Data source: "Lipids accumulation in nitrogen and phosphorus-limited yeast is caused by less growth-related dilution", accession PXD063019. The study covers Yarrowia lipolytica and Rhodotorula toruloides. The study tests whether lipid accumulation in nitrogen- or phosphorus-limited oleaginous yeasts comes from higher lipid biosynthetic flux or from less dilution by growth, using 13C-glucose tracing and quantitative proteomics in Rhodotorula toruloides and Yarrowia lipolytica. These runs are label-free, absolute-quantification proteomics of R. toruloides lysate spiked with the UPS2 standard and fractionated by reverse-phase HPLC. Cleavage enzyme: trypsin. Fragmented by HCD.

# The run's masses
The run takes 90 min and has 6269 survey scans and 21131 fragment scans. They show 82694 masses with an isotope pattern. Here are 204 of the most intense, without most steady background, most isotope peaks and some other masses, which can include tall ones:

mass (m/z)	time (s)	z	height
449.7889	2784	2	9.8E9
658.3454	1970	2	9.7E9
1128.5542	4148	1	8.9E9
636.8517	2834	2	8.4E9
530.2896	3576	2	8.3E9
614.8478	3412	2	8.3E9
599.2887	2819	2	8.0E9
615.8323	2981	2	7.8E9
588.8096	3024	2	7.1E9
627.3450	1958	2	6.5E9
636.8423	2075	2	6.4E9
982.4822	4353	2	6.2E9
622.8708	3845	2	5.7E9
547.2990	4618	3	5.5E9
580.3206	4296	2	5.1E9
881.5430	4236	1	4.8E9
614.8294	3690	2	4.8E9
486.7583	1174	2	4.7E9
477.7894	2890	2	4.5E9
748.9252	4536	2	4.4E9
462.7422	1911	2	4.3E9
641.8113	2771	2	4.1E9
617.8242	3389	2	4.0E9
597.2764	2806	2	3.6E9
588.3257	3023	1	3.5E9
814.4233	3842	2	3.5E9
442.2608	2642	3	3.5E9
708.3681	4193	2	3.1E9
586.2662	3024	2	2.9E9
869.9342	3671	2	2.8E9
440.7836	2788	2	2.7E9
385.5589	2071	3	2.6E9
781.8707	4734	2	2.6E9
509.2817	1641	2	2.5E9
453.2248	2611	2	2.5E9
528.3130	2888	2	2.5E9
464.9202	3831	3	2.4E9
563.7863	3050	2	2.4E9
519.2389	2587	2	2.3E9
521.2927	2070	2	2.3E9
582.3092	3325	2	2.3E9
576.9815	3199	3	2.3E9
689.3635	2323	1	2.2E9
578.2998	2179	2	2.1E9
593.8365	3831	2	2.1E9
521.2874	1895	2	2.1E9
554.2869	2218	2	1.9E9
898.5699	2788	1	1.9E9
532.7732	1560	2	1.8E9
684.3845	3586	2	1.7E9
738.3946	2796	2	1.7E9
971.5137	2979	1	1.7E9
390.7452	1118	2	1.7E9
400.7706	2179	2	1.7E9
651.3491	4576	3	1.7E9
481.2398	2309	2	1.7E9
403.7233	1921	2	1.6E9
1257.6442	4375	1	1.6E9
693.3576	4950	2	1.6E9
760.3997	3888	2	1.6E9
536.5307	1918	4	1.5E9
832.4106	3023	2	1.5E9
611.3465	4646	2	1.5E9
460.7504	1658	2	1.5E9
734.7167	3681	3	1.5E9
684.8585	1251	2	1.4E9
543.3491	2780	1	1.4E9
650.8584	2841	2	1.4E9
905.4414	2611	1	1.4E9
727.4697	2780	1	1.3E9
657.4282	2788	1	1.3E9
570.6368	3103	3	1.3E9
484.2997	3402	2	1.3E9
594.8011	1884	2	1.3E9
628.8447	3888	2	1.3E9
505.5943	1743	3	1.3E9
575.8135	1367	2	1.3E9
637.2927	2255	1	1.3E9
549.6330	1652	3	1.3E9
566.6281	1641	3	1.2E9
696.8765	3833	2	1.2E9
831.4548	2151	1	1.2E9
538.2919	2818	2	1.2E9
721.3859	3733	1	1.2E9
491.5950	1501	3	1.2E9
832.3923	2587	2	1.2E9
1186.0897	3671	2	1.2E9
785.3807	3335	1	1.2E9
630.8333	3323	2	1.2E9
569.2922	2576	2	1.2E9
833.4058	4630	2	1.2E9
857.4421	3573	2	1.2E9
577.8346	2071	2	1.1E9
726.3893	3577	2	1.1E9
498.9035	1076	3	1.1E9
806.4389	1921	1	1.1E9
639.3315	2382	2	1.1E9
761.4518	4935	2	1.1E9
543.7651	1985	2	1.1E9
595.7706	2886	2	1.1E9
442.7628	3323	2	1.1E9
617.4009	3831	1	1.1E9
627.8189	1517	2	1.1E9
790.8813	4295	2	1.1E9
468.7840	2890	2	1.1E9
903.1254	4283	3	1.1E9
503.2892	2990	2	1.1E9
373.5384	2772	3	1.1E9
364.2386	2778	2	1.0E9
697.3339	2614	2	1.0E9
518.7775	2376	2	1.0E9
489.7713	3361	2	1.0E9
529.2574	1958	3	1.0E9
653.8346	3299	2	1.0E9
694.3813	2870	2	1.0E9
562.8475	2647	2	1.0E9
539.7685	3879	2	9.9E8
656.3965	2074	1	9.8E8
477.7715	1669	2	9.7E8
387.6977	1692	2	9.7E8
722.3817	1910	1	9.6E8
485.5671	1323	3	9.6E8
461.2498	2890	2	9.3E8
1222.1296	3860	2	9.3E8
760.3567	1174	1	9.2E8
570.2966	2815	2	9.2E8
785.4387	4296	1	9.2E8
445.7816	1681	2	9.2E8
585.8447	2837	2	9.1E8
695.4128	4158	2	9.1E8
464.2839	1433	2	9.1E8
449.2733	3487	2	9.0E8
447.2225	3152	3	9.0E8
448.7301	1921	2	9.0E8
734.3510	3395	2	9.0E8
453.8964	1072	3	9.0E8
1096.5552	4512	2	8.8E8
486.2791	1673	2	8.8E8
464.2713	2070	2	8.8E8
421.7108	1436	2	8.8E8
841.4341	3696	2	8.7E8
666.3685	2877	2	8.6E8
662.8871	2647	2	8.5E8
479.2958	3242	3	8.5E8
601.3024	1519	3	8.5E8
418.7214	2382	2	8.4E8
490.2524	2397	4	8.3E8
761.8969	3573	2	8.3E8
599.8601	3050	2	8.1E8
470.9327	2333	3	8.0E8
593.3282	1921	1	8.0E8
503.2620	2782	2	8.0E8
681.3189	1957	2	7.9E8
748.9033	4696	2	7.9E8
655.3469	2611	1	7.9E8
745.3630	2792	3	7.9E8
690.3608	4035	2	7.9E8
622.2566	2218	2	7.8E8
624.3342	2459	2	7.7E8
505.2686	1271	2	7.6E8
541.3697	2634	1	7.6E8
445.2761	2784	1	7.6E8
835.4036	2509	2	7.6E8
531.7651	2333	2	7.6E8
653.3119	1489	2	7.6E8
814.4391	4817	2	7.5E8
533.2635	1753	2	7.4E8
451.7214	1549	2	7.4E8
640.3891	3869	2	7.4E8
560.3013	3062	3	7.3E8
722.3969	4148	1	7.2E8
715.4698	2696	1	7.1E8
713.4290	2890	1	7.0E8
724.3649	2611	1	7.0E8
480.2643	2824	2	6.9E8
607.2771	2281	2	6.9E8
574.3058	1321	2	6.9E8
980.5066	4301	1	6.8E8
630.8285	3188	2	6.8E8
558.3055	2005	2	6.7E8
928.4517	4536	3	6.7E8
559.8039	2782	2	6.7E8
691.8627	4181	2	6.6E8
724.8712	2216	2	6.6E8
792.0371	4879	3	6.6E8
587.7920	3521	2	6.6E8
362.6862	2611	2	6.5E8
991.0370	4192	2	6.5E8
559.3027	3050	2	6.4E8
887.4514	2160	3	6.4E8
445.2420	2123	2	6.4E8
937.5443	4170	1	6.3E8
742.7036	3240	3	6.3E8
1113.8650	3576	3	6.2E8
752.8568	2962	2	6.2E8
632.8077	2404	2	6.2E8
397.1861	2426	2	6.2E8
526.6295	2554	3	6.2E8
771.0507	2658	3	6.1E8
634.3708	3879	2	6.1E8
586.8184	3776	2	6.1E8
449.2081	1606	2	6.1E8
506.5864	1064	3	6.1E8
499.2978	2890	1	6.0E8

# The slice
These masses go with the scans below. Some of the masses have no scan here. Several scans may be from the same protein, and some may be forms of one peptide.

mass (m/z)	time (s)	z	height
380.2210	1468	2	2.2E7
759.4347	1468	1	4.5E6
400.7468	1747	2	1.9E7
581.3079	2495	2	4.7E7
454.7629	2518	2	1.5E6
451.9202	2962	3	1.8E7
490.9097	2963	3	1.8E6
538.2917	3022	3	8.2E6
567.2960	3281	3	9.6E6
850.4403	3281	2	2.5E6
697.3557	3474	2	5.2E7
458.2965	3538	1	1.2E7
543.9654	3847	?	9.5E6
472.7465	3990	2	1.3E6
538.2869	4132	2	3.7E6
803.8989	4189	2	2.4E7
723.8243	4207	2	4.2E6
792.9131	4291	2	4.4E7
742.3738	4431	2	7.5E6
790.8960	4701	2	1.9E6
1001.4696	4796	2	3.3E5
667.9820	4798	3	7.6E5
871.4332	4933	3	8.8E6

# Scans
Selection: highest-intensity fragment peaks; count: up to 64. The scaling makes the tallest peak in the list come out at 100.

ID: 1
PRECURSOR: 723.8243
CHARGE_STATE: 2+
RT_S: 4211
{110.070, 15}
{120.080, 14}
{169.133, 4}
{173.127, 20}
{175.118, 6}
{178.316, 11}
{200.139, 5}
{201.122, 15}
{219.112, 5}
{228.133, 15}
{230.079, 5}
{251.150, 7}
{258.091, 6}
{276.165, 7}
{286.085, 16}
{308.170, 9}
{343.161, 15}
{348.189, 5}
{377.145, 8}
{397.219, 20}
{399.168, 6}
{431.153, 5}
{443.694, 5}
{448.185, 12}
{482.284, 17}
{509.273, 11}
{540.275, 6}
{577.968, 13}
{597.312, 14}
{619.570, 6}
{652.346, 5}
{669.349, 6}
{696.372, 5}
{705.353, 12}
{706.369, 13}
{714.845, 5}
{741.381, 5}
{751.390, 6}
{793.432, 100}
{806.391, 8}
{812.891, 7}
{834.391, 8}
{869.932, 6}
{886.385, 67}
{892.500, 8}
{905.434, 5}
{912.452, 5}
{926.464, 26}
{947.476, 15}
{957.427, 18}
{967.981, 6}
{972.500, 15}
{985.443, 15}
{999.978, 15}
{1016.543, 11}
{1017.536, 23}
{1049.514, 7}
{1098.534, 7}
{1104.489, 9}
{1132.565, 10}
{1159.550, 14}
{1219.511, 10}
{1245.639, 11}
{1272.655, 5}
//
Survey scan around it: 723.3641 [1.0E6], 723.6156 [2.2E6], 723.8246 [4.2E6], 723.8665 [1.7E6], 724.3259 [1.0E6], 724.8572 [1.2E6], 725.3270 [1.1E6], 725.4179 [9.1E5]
Labelled peaks: {"110.070": "immonium H", "120.080": "immonium F", "200.139": "a2", "228.133": "b2", "343.161": "b3", "377.145": "int NDF", "443.694": "y7++", "448.185": "int NDFA", "886.385": "y7", "957.427": "y8", "1104.489": "y9", "1219.511": "y10"}
Assignment: INDFAPGEWNHF
Confidence in the match: 75%
Competing matches: none in contention
Protein: Dolichyl-phosphate-mannose--protein mannosyltransferase (RHTO0S_02e14356g, A0A061AIL4), if the peptide is right

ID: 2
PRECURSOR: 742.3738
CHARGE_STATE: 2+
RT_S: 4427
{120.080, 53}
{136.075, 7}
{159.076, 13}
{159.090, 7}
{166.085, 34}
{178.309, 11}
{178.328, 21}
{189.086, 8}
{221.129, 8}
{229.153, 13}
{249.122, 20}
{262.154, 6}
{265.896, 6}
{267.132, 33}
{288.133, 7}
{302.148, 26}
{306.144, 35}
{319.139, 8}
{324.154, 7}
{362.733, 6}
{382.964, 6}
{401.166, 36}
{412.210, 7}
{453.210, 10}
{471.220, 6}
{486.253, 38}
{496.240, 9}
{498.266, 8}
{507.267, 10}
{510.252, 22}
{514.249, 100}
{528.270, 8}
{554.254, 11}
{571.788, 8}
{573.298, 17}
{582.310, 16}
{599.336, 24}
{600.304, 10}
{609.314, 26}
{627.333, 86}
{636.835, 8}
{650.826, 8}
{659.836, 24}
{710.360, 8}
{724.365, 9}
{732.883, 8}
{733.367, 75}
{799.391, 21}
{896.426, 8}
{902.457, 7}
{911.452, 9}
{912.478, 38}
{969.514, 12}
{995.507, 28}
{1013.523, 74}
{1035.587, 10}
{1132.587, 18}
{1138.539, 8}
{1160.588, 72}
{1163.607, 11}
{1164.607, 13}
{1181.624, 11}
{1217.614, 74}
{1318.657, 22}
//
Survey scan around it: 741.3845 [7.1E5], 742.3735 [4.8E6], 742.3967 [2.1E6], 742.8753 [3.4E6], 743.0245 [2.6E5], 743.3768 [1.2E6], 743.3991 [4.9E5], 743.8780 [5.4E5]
Labelled peaks: {"120.080": "immonium F", "159.076": "int GT", "166.085": "y1", "189.086": "b2", "249.122": "y2-H2O", "267.132": "y2", "306.144": "y3-H2O", "324.154": "y3", "453.210": "y4-H2O", "471.220": "y4", "498.266": "b9-H2O++", "507.267": "b9++", "554.254": "y5-H2O", "571.788": "b10-H2O++", "573.298": "b5", "600.304": "b11-H2O++", "609.314": "b11++", "650.826": "b12-H2O++", "659.836": "b12++", "733.367": "parent-H2O++", "799.391": "b7", "911.452": "y8", "912.478": "b8", "995.507": "b9-H2O", "1013.523": "b9", "1160.588": "b10", "1217.614": "b11", "1318.657": "b12"}
Assignment: TSEVRPELTFGTF
Confidence in the match: 99%
Competing matches: none in contention
Protein: DNA replication licensing factor MCM6 (AAT19DRAFT_16051, A0A2T0A5L5)

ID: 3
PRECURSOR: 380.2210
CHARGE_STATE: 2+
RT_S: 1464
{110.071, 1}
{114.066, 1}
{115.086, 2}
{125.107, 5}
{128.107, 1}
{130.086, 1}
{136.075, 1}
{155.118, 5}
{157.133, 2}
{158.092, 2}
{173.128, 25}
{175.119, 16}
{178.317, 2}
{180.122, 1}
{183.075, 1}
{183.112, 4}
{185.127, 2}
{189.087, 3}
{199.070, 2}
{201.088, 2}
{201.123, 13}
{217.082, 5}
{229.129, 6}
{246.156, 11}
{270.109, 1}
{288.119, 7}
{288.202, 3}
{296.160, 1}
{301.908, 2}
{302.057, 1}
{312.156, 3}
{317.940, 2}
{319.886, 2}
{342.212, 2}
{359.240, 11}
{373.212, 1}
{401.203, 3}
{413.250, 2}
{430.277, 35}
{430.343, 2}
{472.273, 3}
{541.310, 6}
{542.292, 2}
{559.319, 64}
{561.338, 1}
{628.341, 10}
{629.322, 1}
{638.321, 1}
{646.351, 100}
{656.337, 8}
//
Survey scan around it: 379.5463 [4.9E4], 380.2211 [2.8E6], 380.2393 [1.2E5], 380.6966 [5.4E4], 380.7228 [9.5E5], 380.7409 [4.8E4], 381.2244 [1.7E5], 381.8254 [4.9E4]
Labelled peaks: {"157.133": "int AI-CO", "158.092": "y1-NH3", "173.128": "a2", "175.119": "y1", "183.075": "int EA-H2O", "183.112": "b2-H2O", "185.127": "int AI", "189.087": "int SE-CO", "199.070": "int SE-H2O", "201.088": "int EA", "201.123": "b2", "217.082": "int SE", "229.129": "y2-NH3", "246.156": "y2", "270.109": "int SEA-H2O", "288.119": "int SEA", "312.156": "b3-H2O", "342.212": "y3-NH3", "359.240": "y3", "401.203": "b4", "413.250": "y4-NH3", "430.277": "y4", "541.310": "y5-H2O", "542.292": "y5-NH3", "559.319": "y5", "628.341": "y6-H2O", "629.322": "y6-NH3", "646.351": "y6"}
Assignment: LSEAIAR
Confidence in the match: 95%
Competing matches: none in contention
Protein: DNA replication licensing factor MCM6 (AAT19DRAFT_16051, A0A2T0A5L5)

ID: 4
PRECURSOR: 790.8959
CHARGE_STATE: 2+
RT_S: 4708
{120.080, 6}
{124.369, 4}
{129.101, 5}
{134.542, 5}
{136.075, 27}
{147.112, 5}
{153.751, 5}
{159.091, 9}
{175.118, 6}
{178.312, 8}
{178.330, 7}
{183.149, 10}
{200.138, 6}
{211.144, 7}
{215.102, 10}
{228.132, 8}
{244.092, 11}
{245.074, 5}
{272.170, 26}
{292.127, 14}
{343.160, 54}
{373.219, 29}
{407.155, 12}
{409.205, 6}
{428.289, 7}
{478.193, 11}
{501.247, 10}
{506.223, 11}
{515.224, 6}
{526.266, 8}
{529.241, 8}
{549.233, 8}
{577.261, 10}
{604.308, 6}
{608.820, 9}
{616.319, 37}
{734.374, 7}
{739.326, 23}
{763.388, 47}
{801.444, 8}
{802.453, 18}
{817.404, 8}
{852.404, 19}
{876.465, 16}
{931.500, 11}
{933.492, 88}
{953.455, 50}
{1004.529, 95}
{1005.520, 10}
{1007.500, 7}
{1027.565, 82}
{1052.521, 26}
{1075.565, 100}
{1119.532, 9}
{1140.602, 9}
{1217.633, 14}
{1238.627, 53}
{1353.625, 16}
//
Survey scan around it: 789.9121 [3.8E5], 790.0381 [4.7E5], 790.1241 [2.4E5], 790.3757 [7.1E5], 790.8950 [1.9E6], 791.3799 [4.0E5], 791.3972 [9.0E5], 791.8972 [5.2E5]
Labelled peaks: {"120.080": "immonium F", "136.075": "immonium Y", "159.091": "immonium W", "175.118": "y1", "215.102": "b2", "244.092": "int DQ", "272.170": "y2", "292.127": "int QY", "343.160": "b3", "373.219": "y3", "407.155": "int DQY", "478.193": "int DQYA", "506.223": "b4", "577.261": "b5", "616.319": "y5", "763.388": "y6", "876.465": "y7", "933.492": "y8", "1004.529": "y9", "1075.565": "y10", "1238.627": "y11"}
Assignment: VDQYAAGLFGWTPR
Confidence in the match: 99%
Competing matches: none in contention
Protein: Laccase (AAT19DRAFT_9364, A0A2T0A206)

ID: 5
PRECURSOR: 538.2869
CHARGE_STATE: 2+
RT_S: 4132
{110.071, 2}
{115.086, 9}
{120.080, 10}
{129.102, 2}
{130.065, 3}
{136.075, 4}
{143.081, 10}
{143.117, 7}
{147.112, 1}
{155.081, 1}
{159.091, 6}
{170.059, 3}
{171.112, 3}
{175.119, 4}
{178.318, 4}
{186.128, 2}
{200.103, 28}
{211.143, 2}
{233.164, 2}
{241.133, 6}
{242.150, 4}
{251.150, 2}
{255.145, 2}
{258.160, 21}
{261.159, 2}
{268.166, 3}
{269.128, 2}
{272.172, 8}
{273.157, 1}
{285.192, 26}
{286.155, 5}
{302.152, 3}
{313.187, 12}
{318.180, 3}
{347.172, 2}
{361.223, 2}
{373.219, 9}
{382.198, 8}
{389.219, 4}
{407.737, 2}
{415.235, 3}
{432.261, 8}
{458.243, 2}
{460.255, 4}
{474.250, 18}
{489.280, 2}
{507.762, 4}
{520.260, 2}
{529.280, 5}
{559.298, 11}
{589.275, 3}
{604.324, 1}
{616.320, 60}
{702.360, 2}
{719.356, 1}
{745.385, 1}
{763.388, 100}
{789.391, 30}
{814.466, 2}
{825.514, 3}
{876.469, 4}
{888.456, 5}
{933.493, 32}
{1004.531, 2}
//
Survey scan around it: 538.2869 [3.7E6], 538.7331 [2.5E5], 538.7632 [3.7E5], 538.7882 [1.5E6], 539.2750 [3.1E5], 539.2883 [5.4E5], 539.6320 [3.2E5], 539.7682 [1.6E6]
Compared with scan 4, the neutral mass is about 505.22 Da lighter. Recurring here: scan 4's y1, y2, y3, y5, y6, y7, y8 and y9.
Labelled peaks: {"115.086": "a2", "120.080": "immonium F", "143.081": "b2", "143.117": "int GL-CO", "159.091": "immonium W", "171.112": "int GL", "175.119": "y1", "200.103": "b3", "233.164": "int LF-CO", "242.150": "int AGL", "255.145": "y2-NH3", "261.159": "int LF", "272.172": "y2", "285.192": "a4", "313.187": "b4", "318.180": "int GLF", "373.219": "y3", "382.198": "y6++", "389.219": "int AGLF", "432.261": "a5", "458.243": "y8-H2O++", "460.255": "b5", "529.280": "parent-H2O++", "559.298": "y4", "616.320": "y5", "745.385": "y6-H2O", "763.388": "y6", "876.469": "y7", "933.493": "y8", "1004.531": "y9"}
Assignment: AAGLFGWTPR
Confidence in the match: 99%
Competing matches: none in contention
Protein: Laccase (AAT19DRAFT_9364, A0A2T0A206)

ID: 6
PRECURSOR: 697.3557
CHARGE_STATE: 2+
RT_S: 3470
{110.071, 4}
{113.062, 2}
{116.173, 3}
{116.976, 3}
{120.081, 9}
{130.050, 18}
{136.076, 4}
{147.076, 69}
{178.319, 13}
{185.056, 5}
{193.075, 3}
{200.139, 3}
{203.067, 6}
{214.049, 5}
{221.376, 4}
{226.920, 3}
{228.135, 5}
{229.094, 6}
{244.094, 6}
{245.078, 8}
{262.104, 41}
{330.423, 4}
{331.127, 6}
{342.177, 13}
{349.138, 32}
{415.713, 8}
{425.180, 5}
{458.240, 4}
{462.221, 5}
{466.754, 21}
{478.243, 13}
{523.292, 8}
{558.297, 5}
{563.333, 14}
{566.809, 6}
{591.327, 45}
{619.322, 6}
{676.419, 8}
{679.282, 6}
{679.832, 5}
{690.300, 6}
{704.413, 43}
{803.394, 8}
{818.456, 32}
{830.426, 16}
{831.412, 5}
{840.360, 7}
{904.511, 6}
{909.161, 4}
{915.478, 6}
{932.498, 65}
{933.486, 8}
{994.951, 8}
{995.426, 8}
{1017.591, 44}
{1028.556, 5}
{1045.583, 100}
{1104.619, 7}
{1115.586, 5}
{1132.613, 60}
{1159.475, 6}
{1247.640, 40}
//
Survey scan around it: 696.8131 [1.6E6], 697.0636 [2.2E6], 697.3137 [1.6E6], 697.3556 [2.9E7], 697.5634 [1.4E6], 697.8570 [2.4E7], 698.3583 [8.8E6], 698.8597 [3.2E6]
Labelled peaks: {"120.081": "immonium F", "130.050": "y1-NH3", "147.076": "y1", "185.056": "int SD-H2O", "200.139": "int LN-CO", "203.067": "int SD", "228.135": "int LN", "229.094": "int NN", "244.094": "y2-H2O", "245.078": "y2-NH3", "262.104": "y2", "331.127": "y3-H2O", "342.177": "int LNN", "349.138": "y3", "458.240": "b8-NH3++", "462.221": "y4", "466.754": "b8++", "478.243": "b4", "523.292": "b9++", "558.297": "b10-NH3++", "563.333": "a5", "566.809": "b10++", "591.327": "b5", "676.419": "a6", "690.300": "y6", "704.413": "b6", "803.394": "y7", "818.456": "b7", "915.478": "b8-NH3", "932.498": "b8", "1017.591": "a9", "1028.556": "b9-NH3", "1045.583": "b9", "1104.619": "a10", "1115.586": "b10-NH3", "1132.613": "b10", "1247.640": "b11"}
Assignment: RSSFILNNISDQ
Confidence in the match: 99%
Competing matches: none in contention
Protein: BY PROTMAP: gi|472586161|gb|EMS23689.1| transcription regulator PAB1642 [Rhodosporidium toruloides NP11] gi|647397753|emb|CDR40989.1| RHTO0S05e10440g1_1 [Rhodosporidium toruloides] (FGENESH: predicted gene_12.294, A0A0K3CMT9)

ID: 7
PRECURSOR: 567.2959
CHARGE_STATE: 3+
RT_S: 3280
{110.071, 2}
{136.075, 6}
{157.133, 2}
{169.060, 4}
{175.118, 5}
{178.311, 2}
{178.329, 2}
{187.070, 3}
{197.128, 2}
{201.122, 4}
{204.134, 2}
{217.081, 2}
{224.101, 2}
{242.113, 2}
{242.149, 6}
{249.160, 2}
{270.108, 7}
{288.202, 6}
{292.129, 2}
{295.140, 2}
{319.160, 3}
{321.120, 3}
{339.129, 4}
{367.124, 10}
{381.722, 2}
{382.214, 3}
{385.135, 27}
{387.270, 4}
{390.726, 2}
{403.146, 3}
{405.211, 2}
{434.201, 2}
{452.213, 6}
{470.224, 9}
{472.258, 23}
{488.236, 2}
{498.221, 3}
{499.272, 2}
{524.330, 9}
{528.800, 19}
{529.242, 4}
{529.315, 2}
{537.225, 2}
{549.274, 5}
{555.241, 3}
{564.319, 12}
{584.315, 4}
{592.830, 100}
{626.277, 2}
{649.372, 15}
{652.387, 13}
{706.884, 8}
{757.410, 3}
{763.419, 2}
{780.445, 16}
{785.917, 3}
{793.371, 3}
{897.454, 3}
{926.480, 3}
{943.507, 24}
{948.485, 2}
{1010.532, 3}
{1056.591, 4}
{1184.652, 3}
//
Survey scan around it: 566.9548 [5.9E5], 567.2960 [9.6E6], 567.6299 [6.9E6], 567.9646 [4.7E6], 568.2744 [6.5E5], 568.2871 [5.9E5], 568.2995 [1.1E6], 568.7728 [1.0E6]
Labelled peaks: {"110.071": "immonium H", "136.075": "immonium Y", "169.060": "b2-H2O", "175.118": "y1", "187.070": "b2", "217.081": "int TD", "242.149": "int IGA", "270.108": "b3-H2O", "288.202": "y2", "292.129": "int YQ", "382.214": "y6-NH3++", "385.135": "b4-H2O", "387.270": "y3", "390.726": "y6++", "403.146": "b4", "405.211": "int IYQ", "472.258": "y7++", "498.221": "b5-H2O", "524.330": "y4", "528.800": "y8++", "555.241": "b6-H2O", "564.319": "y9++", "584.315": "y10-NH3++", "592.830": "y10++", "626.277": "b7-H2O", "649.372": "y11++", "652.387": "y5", "706.884": "y12++", "757.410": "y13++", "763.419": "y6-NH3", "780.445": "y6", "785.917": "y14++", "926.480": "y7-NH3", "943.507": "y7", "1056.591": "y8", "1184.652": "y10"}
Assignment: EGTDIGAIYQQHVLR
Confidence in the match: 99%
Competing matches: none in contention
Protein: BY PROTMAP: gi|472585814|gb|EMS23356.1| glycosyltransferase family 2 protein [Rhodosporidium toruloides NP11] gi|647395792|emb|CDR37496.1| RHTO0S02e15588g1_1 [Rhodosporidium toruloides] (FGENESH: predicted gene_5.19, A0A0K3CCH1)

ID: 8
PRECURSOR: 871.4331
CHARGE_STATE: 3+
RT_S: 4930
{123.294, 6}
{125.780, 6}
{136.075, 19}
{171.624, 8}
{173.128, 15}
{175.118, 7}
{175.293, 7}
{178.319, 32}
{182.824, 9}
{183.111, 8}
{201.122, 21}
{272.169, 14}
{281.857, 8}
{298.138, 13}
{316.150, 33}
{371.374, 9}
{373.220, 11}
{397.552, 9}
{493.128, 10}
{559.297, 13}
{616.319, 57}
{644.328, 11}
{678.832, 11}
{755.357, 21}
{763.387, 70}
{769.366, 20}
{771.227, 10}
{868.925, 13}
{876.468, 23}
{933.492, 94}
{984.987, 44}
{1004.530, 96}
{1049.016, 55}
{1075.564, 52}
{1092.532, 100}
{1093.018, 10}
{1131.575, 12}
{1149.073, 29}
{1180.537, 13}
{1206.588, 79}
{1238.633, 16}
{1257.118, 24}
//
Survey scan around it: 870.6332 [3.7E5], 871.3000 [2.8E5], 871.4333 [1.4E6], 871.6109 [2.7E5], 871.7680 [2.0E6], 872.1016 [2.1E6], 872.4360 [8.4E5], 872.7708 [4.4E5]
Compared with scan 4, this peptide measures about 1031.50 Da heavier. Shared peaks include scan 4's y3, y5, y6, y7, y8, y9, y10 and y11.
Labelled peaks: {"136.075": "immonium Y", "173.128": "a2", "175.118": "y1", "183.111": "b2-H2O", "201.122": "b2", "272.169": "y2", "298.138": "b3-H2O", "316.150": "b3", "373.220": "y3", "559.297": "y4", "616.319": "y5", "644.328": "b7", "678.832": "b14-H2O++", "763.387": "y6", "769.366": "b15++", "876.468": "y7", "933.492": "y8", "984.987": "y18++", "1004.530": "y9", "1049.016": "y20++", "1075.564": "y10", "1092.532": "y21++", "1131.575": "b12", "1149.073": "y22++", "1206.588": "y23++", "1238.633": "y11", "1257.118": "y24++"}
Assignment: VTDLSGAPHGPVDQYAAGLFGWTPR
Confidence in the match: 99%
Competing matches: none in contention
Protein: Laccase (AAT19DRAFT_9364, A0A2T0A206)

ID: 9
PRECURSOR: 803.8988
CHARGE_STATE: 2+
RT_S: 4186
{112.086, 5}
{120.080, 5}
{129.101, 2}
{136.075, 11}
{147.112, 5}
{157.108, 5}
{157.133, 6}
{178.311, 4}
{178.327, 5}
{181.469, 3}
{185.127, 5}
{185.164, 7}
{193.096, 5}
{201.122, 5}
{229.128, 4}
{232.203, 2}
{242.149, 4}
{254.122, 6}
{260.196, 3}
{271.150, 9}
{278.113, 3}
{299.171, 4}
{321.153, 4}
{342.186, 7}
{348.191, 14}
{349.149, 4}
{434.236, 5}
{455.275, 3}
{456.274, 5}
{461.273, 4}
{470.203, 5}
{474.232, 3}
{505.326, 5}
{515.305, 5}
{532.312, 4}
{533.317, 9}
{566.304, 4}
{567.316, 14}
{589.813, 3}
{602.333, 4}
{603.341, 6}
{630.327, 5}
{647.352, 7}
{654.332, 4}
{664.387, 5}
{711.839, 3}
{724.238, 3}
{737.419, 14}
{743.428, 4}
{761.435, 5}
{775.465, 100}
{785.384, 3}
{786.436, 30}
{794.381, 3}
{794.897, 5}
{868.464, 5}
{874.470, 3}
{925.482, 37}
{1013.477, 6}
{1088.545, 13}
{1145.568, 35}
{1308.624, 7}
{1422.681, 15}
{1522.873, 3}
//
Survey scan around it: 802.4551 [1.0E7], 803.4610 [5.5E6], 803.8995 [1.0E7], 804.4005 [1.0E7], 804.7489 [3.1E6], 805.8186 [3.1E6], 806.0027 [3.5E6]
Labelled peaks: {"129.101": "y1-H2O", "136.075": "immonium Y", "147.112": "y1", "157.133": "a2", "185.127": "b2", "242.149": "b3", "260.196": "y2", "278.113": "int GGY", "299.171": "b4", "349.149": "int AGGY", "567.316": "y5", "711.839": "y14++", "737.419": "y7", "794.897": "parent-H2O++", "868.464": "y8", "925.482": "y9", "1088.545": "y10", "1145.568": "y11", "1308.624": "y12", "1422.681": "y14"}
Assignment: LAGGYGYGMGIGSYLK
Confidence in the match: 99%
Competing matches: none in contention
Protein: Sorting nexin-4 (FGENESH: predicted gene_2.584, A0A0K3C777)

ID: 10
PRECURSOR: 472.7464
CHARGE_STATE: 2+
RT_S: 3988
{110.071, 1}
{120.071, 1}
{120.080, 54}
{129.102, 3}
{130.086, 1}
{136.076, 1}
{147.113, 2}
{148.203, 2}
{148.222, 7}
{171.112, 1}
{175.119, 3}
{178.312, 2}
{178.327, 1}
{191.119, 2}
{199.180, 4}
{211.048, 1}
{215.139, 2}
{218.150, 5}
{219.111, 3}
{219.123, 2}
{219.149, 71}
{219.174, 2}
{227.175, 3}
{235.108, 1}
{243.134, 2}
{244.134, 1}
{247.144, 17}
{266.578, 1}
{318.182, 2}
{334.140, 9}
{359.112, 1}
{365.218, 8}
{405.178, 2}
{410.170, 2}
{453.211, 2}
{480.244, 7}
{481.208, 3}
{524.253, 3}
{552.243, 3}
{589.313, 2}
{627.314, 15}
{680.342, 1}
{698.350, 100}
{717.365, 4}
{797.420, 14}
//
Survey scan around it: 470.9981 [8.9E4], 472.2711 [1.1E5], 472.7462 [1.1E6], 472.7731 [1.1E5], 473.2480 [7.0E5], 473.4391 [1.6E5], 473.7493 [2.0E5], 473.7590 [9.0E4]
Labelled peaks: {"120.080": "immonium F", "129.102": "y1-H2O", "130.086": "y1-NH3", "147.113": "y1", "171.112": "int VA", "191.119": "int AF-CO", "218.150": "y2", "219.111": "int AF", "219.149": "a2", "247.144": "b2", "318.182": "b3", "334.140": "int AFD", "365.218": "y3", "410.170": "int FDF", "480.244": "y4", "481.208": "int AFDF", "627.314": "y5", "680.342": "y6-H2O", "698.350": "y6", "797.420": "y7"}
Assignment: FVAFDFAK
Confidence in the match: 99%
Competing matches: none in contention
Protein: RHTO0S02e14400g1_1 (RHTO0S_02e14400g, A0A061APX0)

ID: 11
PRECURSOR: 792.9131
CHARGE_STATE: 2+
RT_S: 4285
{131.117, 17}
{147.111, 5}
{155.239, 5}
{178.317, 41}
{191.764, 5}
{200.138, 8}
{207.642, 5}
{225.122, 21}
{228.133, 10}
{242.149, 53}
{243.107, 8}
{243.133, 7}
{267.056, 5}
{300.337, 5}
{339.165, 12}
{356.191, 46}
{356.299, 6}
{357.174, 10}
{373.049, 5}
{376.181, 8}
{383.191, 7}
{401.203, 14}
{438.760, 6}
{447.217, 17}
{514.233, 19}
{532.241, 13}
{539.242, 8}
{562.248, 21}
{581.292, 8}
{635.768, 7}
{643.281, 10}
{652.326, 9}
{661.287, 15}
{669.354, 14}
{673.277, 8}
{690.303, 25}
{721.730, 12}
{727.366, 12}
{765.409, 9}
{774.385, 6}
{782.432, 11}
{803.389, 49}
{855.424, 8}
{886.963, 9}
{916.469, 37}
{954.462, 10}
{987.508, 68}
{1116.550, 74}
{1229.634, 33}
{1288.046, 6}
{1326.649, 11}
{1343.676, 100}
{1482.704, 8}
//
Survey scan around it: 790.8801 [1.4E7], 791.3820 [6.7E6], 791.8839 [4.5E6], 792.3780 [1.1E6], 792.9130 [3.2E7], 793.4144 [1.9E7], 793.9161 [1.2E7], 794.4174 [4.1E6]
Labelled peaks: {"147.111": "y1", "200.138": "int NL-CO", "225.122": "b2-NH3", "228.133": "int NL", "242.149": "b2", "243.107": "int QN", "243.133": "int LE", "339.165": "b3-NH3", "356.191": "b3", "357.174": "int NLE", "376.181": "y3", "447.217": "y4", "562.248": "y5", "581.292": "b5-NH3", "652.326": "b6-NH3", "669.354": "b6", "673.277": "y6-NH3", "690.303": "y6", "727.366": "y13-H2O++", "765.409": "b7-NH3", "782.432": "b7", "803.389": "y7", "916.469": "y8", "987.508": "y9", "1116.550": "y10", "1229.634": "y11", "1326.649": "y12-NH3", "1343.676": "y12"}
Assignment: IQNLEALLQDANDK
Confidence in the match: 99%
Competing matches: none in contention
Protein: Kinesin-like protein (FGENESH: predicted gene_3.616, A0A0K3C9B0)

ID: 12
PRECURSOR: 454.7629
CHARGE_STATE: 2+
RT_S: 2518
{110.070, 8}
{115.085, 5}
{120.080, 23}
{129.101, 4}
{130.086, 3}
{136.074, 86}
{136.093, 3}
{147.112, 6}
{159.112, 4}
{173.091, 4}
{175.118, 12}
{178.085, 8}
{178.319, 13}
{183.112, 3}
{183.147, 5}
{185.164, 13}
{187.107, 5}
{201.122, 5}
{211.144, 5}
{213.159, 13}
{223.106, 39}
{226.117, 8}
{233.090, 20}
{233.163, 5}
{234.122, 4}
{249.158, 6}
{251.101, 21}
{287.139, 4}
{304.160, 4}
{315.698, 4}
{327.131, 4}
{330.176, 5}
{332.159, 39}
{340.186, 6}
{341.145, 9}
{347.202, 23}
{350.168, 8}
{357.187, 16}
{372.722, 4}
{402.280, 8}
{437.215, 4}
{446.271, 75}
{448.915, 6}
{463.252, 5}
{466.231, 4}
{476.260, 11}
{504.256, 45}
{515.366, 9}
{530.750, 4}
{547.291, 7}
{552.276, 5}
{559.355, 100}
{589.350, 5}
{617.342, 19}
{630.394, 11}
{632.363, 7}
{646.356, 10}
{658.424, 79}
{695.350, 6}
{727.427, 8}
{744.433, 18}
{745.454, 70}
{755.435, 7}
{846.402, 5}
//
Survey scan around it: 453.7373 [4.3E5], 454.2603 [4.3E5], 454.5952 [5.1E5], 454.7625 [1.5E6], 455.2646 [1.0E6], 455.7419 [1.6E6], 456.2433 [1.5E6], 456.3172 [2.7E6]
Labelled peaks: {"136.074": "immonium Y", "159.112": "int SV-CO", "173.091": "int TA", "175.118": "y1", "183.112": "int VT-H2O", "185.164": "int VL-CO", "187.107": "int SV", "201.122": "int VT", "213.159": "int VL", "223.106": "a2", "233.090": "b2-H2O", "251.101": "b2", "330.176": "y3-NH3", "332.159": "b3-H2O", "347.202": "y3", "350.168": "b3", "446.271": "y4", "463.252": "b4", "559.355": "y5", "658.424": "y6", "745.454": "y7"}
Assignment: YSVLVTAR
Confidence in the match: 99%
Competing matches: none in contention
Protein: Laccase (AAT19DRAFT_9364, A0A2T0A206)
Apparently also in the isolation window: REAFINDLVRK (3+, m/z 454.26): y1 147.112, b3 357.187, y3 402.280, b4 504.256, y4 515.366, b5 617.342, y5 630.394, y6 744.433, b7 846.402

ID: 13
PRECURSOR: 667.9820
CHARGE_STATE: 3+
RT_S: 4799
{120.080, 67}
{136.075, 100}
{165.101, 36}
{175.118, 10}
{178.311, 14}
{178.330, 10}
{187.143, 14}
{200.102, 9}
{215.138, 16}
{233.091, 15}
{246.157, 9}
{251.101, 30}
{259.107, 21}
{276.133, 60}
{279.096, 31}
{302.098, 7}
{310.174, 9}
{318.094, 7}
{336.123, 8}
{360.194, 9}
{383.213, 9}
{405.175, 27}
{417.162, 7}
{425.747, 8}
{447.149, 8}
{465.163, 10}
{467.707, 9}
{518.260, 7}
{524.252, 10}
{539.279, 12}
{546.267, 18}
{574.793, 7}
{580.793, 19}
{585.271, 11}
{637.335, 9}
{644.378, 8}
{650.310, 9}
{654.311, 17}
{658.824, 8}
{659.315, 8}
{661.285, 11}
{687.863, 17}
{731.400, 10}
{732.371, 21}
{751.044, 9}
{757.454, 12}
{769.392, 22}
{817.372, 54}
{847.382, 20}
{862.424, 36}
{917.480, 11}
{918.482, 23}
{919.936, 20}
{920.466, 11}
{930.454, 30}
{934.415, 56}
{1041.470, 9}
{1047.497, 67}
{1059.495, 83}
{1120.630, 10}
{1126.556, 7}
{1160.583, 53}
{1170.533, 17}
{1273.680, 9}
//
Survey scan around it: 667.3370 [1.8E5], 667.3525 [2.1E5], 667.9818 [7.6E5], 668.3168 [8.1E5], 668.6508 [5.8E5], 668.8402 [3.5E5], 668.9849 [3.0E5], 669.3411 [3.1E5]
Labelled peaks: {"136.075": "immonium Y", "175.118": "y1", "187.143": "int TI-CO", "215.138": "int TI", "246.157": "y2", "251.101": "a2", "279.096": "b2", "302.098": "int DGE", "336.123": "b3", "383.213": "y3", "447.149": "b4-H2O", "465.163": "b4", "467.707": "y7++", "524.252": "y8++", "580.793": "y9++", "637.335": "y10++", "687.863": "y11++", "769.392": "y12++", "847.382": "y6", "862.424": "y14++", "919.936": "y15++", "934.415": "y7", "1047.497": "y8", "1160.583": "y9", "1273.680": "y10"}
Assignment: YDGEYTIILSDWYHAR
Confidence in the match: 99%
Competing matches: none in contention
Protein: Laccase (AAT19DRAFT_9364, A0A2T0A206)

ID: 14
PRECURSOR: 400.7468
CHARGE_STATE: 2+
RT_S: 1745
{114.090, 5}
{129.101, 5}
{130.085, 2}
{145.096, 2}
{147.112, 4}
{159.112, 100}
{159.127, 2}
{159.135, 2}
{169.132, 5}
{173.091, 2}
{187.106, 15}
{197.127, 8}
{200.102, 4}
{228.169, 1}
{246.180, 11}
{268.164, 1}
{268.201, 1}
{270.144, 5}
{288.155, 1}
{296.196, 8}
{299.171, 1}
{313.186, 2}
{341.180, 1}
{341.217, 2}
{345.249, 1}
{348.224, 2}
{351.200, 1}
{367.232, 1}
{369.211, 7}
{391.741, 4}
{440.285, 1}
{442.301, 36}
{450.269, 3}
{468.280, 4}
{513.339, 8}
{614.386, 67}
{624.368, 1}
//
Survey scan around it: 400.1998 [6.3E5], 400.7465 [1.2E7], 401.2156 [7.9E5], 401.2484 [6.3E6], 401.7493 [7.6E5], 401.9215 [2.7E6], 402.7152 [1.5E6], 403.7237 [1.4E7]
Labelled peaks: {"129.101": "y1-H2O", "130.085": "y1-NH3", "145.096": "int TA-CO", "147.112": "y1", "159.112": "a2", "169.132": "int PV-CO", "173.091": "int TA", "187.106": "b2", "197.127": "int PV", "228.169": "y2-H2O", "246.180": "y2", "268.164": "int APV", "270.144": "b3-H2O", "288.155": "b3", "296.196": "int PVV", "341.180": "b4-H2O", "345.249": "y3", "348.224": "y7-H2O++", "367.232": "int APVV", "369.211": "int VTAP", "391.741": "parent-H2O++", "442.301": "y4", "513.339": "y5", "614.386": "y6"}
Assignment: SVTAPVVK
Confidence in the match: 99%
Competing matches: none in contention
Protein: Catabolic 3-dehydroquinase (FGENESH: predicted gene_13.120, A0A0K3CLA3)

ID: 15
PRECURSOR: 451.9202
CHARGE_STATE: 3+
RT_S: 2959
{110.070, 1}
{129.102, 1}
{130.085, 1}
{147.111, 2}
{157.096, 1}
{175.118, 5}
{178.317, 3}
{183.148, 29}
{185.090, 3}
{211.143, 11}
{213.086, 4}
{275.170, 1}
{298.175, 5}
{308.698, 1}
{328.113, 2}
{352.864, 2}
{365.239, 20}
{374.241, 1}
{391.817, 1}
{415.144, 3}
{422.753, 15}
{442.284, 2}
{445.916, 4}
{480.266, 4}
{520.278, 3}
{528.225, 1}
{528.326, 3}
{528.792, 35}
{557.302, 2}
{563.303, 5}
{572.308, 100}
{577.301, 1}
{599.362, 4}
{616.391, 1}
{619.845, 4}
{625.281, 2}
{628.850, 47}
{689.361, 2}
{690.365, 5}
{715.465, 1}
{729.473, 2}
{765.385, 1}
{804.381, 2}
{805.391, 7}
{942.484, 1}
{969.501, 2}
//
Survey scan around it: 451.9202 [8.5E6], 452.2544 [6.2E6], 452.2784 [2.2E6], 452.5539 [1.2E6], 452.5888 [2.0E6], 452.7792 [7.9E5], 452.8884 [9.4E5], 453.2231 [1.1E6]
Labelled peaks: {"157.096": "int SP-CO", "175.118": "y1", "183.148": "a2", "185.090": "int SP", "211.143": "b2", "213.086": "int PD", "298.175": "b3", "308.698": "y5++", "328.113": "int PDD", "352.864": "y9+++", "365.239": "y6++", "415.144": "int SPDD", "422.753": "y7++", "445.916": "parent-H2O+++", "480.266": "y8++", "520.278": "y9-NH3++", "528.326": "y4-NH3", "528.792": "y9++", "563.303": "y10-H2O++", "572.308": "y10++", "599.362": "y5-NH3", "616.391": "y5", "619.845": "y11-H2O++", "625.281": "b6", "628.850": "y11++", "729.473": "y6"}
Assignment: PLSPDDIATLRR
Confidence in the match: 99%
Competing matches: none in contention
Protein: Kinesin-like protein (FGENESH: predicted gene_3.616, A0A0K3C9B0)

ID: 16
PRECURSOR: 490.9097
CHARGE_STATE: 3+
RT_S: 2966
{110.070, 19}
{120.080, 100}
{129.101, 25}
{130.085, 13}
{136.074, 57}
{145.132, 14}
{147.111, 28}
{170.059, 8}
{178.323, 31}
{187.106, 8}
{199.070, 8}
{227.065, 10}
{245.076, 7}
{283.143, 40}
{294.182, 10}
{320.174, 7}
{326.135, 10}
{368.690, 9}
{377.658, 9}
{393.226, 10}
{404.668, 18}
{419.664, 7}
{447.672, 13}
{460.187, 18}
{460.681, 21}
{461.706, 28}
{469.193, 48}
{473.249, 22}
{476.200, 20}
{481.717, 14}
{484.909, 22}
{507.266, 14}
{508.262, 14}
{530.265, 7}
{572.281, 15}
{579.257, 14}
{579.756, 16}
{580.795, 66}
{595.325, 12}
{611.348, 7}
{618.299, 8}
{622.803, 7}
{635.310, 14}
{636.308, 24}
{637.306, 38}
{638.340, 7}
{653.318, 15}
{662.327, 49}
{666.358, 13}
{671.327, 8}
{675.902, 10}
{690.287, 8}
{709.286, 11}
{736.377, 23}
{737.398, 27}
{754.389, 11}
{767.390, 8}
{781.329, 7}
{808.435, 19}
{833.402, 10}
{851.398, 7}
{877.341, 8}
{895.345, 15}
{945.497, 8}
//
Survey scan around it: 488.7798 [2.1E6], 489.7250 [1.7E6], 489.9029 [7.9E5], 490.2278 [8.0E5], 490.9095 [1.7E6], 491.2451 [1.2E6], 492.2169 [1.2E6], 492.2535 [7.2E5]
Labelled peaks: {"110.070": "immonium H", "120.080": "immonium F", "129.101": "y1-H2O", "130.085": "y1-NH3", "136.074": "immonium Y", "147.111": "y1", "283.143": "a2", "294.182": "y2", "473.249": "y9++", "484.909": "parent-H2O+++", "530.265": "y10++", "572.281": "y11-NH3++", "580.795": "y11++", "595.325": "y5", "653.318": "y12-H2O++", "662.327": "y12++", "666.358": "y6", "737.398": "y7", "808.435": "y8", "945.497": "y9"}
Assignment: FYTNHAAAGPFFK
Confidence in the match: 99%
Competing matches: none in contention
Protein: RHTO0S02e14400g1_1 (RHTO0S_02e14400g, A0A061APX0)

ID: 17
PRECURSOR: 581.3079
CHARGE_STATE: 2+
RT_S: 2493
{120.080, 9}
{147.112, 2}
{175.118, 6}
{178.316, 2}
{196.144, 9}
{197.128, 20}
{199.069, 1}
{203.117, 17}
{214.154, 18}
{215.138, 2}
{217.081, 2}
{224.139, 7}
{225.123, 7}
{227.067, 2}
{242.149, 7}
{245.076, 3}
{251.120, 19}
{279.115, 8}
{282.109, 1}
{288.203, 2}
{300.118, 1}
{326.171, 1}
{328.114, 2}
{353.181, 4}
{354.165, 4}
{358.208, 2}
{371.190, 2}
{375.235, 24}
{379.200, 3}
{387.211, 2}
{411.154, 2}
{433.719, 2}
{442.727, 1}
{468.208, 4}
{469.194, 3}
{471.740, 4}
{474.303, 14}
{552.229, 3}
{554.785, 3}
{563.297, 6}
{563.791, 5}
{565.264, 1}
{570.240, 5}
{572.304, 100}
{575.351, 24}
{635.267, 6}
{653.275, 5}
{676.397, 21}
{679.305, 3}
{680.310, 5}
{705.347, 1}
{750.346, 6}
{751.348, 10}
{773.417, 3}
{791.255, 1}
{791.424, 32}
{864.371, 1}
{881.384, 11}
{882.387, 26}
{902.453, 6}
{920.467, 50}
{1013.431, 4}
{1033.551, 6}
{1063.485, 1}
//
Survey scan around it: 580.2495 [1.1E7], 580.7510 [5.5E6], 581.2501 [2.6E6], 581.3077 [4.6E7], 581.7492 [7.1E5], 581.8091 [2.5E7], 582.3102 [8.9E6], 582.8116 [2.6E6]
Labelled peaks: {"175.118": "y1", "214.154": "a2", "217.081": "int DT", "224.139": "b2-H2O", "225.123": "b2-NH3", "227.067": "int ED-H2O", "242.149": "b2", "245.076": "int ED", "288.203": "y2", "353.181": "b3-H2O", "354.165": "b3-NH3", "358.208": "y3-NH3", "371.190": "b3", "375.235": "y3", "387.211": "y7-H2O++", "468.208": "b4-H2O", "469.194": "b4-NH3", "474.303": "y4", "570.240": "b5-NH3", "572.304": "parent-H2O++", "575.351": "y5", "676.397": "y6", "773.417": "y7-H2O", "791.424": "y7", "902.453": "y8-H2O", "920.467": "y8", "1033.551": "y9"}
Assignment: QLEDTTVSLR
Confidence in the match: 99%
Competing matches: none in contention
Protein: Kinesin-like protein (FGENESH: predicted gene_3.616, A0A0K3C9B0)
Apparently also in the isolation window: FMMANGEMTK (2+, m/z 580.25): y1 147.112, b2 279.115, y3 379.200, y5 565.264, y6 679.305, y7 750.346, y8 881.384

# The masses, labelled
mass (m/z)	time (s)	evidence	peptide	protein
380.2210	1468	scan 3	LSEAIAR	DNA replication licensing factor MCM6 (A0A2T0A5L5)
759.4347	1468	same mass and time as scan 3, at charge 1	LSEAIAR	DNA replication licensing factor MCM6 (A0A2T0A5L5)
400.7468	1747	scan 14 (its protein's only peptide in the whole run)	SVTAPVVK	Catabolic 3-dehydroquinase (A0A0K3CLA3) (rests on one peptide)
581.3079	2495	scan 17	QLEDTTVSLR	Kinesin-like protein (A0A0K3C9B0)
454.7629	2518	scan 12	YSVLVTAR	Laccase (A0A2T0A206)
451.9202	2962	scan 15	PLSPDDIATLRR	Kinesin-like protein (A0A0K3C9B0)
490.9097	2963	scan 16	FYTNHAAAGPFFK	RHTO0S02e14400g1_1 (A0A061APX0)
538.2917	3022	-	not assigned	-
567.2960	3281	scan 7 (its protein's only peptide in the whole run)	EGTDIGAIYQQHVLR	BY PROTMAP: gi|472585814|gb|EMS23356.1| glycosyltransferase family 2 protein [Rhodosporidium toruloides NP11] gi|647395792|emb|CDR37496.1| RHTO0S02e15588g1_1 [Rhodosporidium toruloides] (A0A0K3CCH1) (rests on one peptide)
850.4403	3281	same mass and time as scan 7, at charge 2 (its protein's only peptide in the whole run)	EGTDIGAIYQQHVLR	BY PROTMAP: gi|472585814|gb|EMS23356.1| glycosyltransferase family 2 protein [Rhodosporidium toruloides NP11] gi|647395792|emb|CDR37496.1| RHTO0S02e15588g1_1 [Rhodosporidium toruloides] (A0A0K3CCH1) (rests on one peptide)
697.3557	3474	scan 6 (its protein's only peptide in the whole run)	RSSFILNNISDQ	BY PROTMAP: gi|472586161|gb|EMS23689.1| transcription regulator PAB1642 [Rhodosporidium toruloides NP11] gi|647397753|emb|CDR40989.1| RHTO0S05e10440g1_1 [Rhodosporidium toruloides] (A0A0K3CMT9) (rests on one peptide)
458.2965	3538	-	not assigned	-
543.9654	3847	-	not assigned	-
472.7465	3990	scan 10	FVAFDFAK	RHTO0S02e14400g1_1 (A0A061APX0)
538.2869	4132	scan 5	AAGLFGWTPR	Laccase (A0A2T0A206)
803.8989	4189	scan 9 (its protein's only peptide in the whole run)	LAGGYGYGMGIGSYLK	Sorting nexin-4 (A0A0K3C777) (rests on one peptide)
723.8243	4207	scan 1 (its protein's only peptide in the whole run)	INDFAPGEWNHF (uncertain)	Dolichyl-phosphate-mannose--protein mannosyltransferase (A0A061AIL4), if the peptide is right (rests on one peptide)
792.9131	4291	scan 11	IQNLEALLQDANDK	Kinesin-like protein (A0A0K3C9B0)
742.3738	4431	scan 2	TSEVRPELTFGTF	DNA replication licensing factor MCM6 (A0A2T0A5L5)
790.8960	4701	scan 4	VDQYAAGLFGWTPR	Laccase (A0A2T0A206)
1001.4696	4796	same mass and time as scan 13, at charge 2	YDGEYTIILSDWYHAR	Laccase (A0A2T0A206)
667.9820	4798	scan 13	YDGEYTIILSDWYHAR	Laccase (A0A2T0A206)
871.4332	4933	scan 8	VTDLSGAPHGPVDQYAAGLFGWTPR	Laccase (A0A2T0A206)

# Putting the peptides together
- Scans 2 and 3: 2 peptides of DNA replication licensing factor MCM6 (AAT19DRAFT_16051, A0A2T0A5L5). These scans cover residues 222-234 and 715-721 of its 917 residues.
- Scans 4, 5, 8, 12 and 13: 5 peptides of Laccase (AAT19DRAFT_9364, A0A2T0A206). These scans cover residues 149-164, 269-276 and 542-566 of its 633 residues.
- Scans 10 and 16: 2 peptides of RHTO0S02e14400g1_1 (RHTO0S_02e14400g, A0A061APX0). These scans cover residues 85-97 and 156-163 of its 368 residues.
- Scans 11, 15 and 17: 3 peptides of Kinesin-like protein (FGENESH: predicted gene_3.616, A0A0K3C9B0). These scans cover residues 611-632 and 866-879 of its 951 residues.